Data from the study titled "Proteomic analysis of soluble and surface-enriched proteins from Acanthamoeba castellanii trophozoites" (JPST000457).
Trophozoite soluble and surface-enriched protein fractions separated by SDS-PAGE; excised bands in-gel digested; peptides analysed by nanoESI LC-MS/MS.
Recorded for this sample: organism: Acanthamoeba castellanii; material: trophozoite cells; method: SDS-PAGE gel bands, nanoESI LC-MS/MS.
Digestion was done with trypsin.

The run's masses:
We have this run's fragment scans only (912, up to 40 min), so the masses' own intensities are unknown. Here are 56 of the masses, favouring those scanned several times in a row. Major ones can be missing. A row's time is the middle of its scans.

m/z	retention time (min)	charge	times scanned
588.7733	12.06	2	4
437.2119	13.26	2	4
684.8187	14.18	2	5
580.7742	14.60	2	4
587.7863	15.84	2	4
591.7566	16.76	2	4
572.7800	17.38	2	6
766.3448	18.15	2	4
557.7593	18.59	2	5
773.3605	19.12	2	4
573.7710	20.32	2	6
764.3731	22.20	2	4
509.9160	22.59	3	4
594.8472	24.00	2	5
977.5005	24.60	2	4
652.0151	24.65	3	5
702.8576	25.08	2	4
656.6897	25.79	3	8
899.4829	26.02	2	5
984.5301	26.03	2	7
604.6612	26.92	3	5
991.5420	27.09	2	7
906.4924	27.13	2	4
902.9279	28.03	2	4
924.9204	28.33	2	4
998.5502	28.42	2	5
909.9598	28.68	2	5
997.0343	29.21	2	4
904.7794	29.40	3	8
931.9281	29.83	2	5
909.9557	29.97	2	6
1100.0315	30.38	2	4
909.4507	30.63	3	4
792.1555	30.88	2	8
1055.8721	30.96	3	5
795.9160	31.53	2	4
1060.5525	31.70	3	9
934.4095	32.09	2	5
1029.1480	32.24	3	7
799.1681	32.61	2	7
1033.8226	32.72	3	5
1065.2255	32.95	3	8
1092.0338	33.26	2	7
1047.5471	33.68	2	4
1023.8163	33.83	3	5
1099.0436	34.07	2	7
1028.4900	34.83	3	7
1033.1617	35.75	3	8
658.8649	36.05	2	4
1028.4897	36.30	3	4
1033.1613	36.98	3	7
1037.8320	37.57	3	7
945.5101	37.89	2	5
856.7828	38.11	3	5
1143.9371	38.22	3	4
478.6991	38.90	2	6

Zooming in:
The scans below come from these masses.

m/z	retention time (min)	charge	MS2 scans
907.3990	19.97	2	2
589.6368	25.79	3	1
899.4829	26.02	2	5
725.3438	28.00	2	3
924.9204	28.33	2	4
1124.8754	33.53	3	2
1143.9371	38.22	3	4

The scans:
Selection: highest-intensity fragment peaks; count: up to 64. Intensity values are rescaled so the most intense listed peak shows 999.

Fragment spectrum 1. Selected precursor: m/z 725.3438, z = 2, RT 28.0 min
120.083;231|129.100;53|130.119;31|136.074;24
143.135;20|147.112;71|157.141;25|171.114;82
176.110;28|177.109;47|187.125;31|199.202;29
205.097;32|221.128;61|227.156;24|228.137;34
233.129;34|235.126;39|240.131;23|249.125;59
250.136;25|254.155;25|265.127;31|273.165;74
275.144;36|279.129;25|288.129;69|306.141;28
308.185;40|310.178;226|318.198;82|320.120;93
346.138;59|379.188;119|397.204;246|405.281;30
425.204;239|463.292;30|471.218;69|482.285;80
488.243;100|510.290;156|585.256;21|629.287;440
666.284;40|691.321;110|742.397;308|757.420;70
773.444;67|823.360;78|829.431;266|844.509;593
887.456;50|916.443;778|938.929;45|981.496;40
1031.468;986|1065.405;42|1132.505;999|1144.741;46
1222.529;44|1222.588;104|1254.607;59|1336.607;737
Explained peaks: 147.112 (y1 +K), 310.178 (y2 +Y), 425.204 (y3 +D), 629.287 (y5 +GF), 742.397 (y6 +I), 829.431 (y7 +S), 916.443 (y8 +S), 1031.468 (y9 +D), 1132.505 (y10 +T), 1336.607 (y12 +GF), 171.114 (b2 +IG), 129.100 (y1-H2O), 205.097 (int(GF)), 221.128 (int(FT-CO)), 249.125 (int(FT)), 306.141 (int(GFT)), 320.120 (int(GFD)), 120.083 (imm(F)), 136.074 (imm(Y))
Likeliest peptide: IGFTDSSIGFDYK (prob. 0.99)

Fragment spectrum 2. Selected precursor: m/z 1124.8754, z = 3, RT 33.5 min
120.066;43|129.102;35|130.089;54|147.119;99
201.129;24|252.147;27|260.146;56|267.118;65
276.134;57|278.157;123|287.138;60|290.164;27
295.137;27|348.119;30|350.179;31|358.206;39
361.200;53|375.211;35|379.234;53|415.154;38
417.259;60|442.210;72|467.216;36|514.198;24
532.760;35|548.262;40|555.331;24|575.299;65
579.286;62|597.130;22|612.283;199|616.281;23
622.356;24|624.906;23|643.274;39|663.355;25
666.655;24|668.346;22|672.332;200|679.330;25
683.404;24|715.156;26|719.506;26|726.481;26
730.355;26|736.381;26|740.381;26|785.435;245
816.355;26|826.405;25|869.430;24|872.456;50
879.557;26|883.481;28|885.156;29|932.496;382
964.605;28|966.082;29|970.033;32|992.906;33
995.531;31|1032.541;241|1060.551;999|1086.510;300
Explained peaks: 278.157 (y2 +MK), 1086.510 (y9), 612.283 (y10++ +H), 375.211 (b3 +FRA), 672.332 (b6 +PEA), 785.435 (b7 +L), 932.496 (b8 +F), 1060.551 (b9 +Q), 129.102 (y1-H2O), 130.089 (y1-NH3), 575.299 (y5-NH3), 276.134 (int(FQ)), 348.119 (int(MES))
Likeliest peptide: FRAPEALFQPSFLGMESAGIHETTYNSIMK (prob. 0.90)

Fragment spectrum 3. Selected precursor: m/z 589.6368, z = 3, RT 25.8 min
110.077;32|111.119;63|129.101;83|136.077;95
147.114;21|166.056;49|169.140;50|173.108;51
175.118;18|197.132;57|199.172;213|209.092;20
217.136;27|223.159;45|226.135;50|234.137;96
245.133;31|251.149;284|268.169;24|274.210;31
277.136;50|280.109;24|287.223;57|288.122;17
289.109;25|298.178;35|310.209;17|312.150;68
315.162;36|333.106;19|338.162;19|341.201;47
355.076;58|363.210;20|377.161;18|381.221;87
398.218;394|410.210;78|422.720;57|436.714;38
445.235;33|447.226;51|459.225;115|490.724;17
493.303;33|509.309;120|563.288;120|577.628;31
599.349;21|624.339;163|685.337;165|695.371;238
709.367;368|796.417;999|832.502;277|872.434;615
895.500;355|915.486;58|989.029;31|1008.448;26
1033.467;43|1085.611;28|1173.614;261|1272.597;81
Explained peaks: 147.114 (y1 +K), 234.137 (y2 +S), 381.221 (y3 +F), 509.309 (y4 +K), 624.339 (y5 +D), 695.371 (y6 +A), 796.417 (y7 +T), 895.500 (y8 +V), 1173.614 (y10 +DY), 1272.597 (y11 +V), 685.337 (y12++ +P), 251.149 (b2 +LH), 398.218 (b3 +F), 709.367 (b6 +PVD), 872.434 (b7 +Y), 436.714 (b7++), 129.101 (y1-H2O), 363.210 (y3-H2O), 563.288 (b10-H2O++), 223.159 (a2), 197.132 (int(PV)), 217.136 (int(FP-CO)), 245.133 (int(FP)), 288.122 (int(TAD)), 312.150 (int(PVD)), 315.162 (int(ADK)), 459.225 (int(FPVD)), 136.077 (imm(Y))
Likeliest peptide: LHFPVDYVTADKFSK (prob. 0.99)

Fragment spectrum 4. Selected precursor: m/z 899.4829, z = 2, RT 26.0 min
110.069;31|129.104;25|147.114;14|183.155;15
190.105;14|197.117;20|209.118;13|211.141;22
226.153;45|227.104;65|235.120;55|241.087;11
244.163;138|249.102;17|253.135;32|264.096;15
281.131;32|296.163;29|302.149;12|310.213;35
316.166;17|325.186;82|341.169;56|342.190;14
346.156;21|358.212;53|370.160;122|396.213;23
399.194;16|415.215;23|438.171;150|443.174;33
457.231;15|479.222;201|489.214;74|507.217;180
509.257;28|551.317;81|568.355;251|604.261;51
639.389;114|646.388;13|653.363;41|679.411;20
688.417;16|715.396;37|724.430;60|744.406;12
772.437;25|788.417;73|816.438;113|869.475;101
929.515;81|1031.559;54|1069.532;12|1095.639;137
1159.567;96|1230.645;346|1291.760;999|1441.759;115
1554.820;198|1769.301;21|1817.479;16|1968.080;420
Explained peaks: 147.114 (y1 +K), 244.163 (y2 +P), 358.212 (y3 +N), 568.355 (y5 +PL), 639.389 (y6 +A), 869.475 (y8 +TE), 1095.639 (y10 +LL), 227.104 (b2 +PE), 816.438 (b7), 929.515 (b8 +L), 1230.645 (b11 +TEA), 1554.820 (b14 +PLN), 129.104 (y1-H2O), 226.153 (y2-H2O), 551.317 (y5-NH3), 325.186 (int(PLN)), 399.194 (int(TEAP)), 415.215 (int(LTEA)), 110.069 (imm(H))
Likeliest peptide: PEEHPILLTEAPLNPK (prob. 0.99)

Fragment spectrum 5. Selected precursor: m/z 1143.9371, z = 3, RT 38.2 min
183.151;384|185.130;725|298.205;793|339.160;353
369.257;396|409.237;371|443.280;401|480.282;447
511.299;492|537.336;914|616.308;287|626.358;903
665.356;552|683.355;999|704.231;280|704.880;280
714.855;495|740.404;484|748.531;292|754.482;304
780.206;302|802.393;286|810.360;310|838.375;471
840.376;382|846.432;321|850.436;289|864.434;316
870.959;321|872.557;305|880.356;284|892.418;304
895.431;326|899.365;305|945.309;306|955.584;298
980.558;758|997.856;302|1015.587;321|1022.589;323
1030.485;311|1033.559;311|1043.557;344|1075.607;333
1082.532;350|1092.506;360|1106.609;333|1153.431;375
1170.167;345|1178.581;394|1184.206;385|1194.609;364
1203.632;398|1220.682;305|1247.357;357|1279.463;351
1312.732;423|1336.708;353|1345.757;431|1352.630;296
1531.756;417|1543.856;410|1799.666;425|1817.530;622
Explained peaks: 537.336 (y5), 980.558 (y9), 665.356 (y12++ +TTF), 185.130 (b2 +AI), 298.205 (b3 +L), 369.257 (b4 +A), 683.355 (b7 +GQE), 895.431 (b9 +PD), 1194.609 (b12 +PTT), 850.436 (y8-NH3)
Likeliest peptide: AILAGQEPDPTTGAVVVPISLATTFLQDSPGVHK (prob. 0.60)

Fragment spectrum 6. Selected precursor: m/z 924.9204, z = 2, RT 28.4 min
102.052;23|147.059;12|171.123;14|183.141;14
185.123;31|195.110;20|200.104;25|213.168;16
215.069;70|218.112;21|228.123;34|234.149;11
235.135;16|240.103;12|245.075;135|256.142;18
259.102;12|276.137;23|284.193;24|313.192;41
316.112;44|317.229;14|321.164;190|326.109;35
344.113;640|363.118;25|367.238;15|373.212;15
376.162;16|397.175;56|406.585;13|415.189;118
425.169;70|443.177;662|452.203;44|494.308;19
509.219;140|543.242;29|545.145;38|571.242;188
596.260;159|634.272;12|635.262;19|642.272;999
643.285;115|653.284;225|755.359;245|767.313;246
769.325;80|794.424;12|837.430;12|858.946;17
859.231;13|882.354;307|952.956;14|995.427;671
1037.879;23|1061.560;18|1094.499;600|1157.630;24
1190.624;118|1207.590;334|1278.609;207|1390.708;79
Explained peaks: 321.164 (y2 +C[Propionamide]K), 452.203 (y3 +M), 509.219 (y4 +G), 596.260 (y5 +S), 653.284 (y6 +G), 767.313 (y7 +N), 882.354 (y8 +D), 995.427 (y9 +I), 1094.499 (y10 +V), 1207.590 (y11 +L), 1278.609 (y12 +A), 215.069 (b2 +[Acetyl]-GD), 344.113 (b3 +E), 443.177 (b4 +V), 571.242 (b5 +Q), 642.272 (b6 +A), 755.359 (b7 +L), 635.262 (y6-H2O), 326.109 (b3-H2O), 425.169 (b4-H2O), 837.430 (b8-NH3), 316.112 (a3), 415.189 (a4), 543.242 (a5), 200.104 (int(QA)), 245.075 (int(DE)), 259.102 (int(NGS)), 313.192 (int(QAL)), 363.118 (int(GMC[Propionamide])), 643.285 (b6 isotope)
Likeliest peptide: [Acetyl]-GDEVQALVIDNGSGMC[Propionamide]K (prob. 0.99)

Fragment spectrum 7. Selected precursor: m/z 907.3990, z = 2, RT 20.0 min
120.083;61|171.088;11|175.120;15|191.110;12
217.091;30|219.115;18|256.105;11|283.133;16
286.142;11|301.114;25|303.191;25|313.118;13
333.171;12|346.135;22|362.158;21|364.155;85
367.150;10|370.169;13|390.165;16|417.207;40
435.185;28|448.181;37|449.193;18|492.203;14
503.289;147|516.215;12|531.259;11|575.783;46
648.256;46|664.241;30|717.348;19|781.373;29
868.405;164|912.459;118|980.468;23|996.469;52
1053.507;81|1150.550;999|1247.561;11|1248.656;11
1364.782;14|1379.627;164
Explained peaks: 175.120 (y1 +R), 503.289 (y4 +SIQ), 781.373 (y6 +YD), 868.405 (y7 +S), 996.469 (y8 +Q), 1053.507 (y9 +G), 1150.550 (y10 +P), 575.783 (y10++), 1379.627 (y13 +GGD), 364.155 (b3 +TDF), 435.185 (b4 +A), 492.203 (b5 +G), 664.241 (b7 +GD), 286.142 (y2-NH3), 1247.561 (y11-H2O), 346.135 (b3-H2O), 219.115 (int(FA)), 283.133 (int(PGQ)), 301.114 (int(AGGD)), 370.169 (int(PGQS)), 648.256 (int(PGQSYD)), 120.083 (imm(F))
Likeliest peptide: TDFAGGDPGQSYDSIQR (prob. 0.99)

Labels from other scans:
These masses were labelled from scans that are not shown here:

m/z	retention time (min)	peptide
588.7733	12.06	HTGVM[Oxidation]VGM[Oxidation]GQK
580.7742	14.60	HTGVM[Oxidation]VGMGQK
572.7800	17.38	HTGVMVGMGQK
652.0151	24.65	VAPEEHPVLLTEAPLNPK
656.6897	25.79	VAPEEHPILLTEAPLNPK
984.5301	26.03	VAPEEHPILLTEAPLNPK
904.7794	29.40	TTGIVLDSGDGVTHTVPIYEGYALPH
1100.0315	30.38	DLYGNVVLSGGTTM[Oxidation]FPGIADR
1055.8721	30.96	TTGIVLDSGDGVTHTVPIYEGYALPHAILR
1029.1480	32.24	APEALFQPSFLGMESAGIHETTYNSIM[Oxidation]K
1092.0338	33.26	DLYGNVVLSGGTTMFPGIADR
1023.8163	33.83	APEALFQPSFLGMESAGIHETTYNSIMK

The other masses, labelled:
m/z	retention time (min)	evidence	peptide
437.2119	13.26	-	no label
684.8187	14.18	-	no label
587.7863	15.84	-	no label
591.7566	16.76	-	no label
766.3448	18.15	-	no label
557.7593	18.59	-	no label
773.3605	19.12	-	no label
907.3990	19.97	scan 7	TDFAGGDPGQSYDSIQR
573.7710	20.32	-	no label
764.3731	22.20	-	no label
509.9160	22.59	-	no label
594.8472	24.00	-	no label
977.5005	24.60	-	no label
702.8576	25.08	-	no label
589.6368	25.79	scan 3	LHFPVDYVTADKFSK
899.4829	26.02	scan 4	PEEHPILLTEAPLNPK
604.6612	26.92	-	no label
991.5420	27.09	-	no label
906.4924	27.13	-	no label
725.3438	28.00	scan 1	IGFTDSSIGFDYK
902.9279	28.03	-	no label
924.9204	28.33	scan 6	[Acetyl]-GDEVQALVIDNGSGMC[Propionamide]K
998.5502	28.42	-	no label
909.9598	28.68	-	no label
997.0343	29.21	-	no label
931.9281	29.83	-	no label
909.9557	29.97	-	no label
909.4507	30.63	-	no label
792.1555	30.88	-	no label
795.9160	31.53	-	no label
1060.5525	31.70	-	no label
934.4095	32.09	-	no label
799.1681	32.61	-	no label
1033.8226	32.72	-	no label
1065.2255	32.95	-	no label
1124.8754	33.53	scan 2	FRAPEALFQPSFLGMESAGIHETTYNSIMK
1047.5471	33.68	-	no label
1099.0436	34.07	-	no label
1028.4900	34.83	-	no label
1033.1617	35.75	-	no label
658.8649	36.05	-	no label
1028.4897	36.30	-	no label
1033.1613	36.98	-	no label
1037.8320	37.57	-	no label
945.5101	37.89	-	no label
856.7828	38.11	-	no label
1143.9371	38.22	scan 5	AILAGQEPDPTTGAVVVPISLATTFLQDSPGVHK (uncertain)
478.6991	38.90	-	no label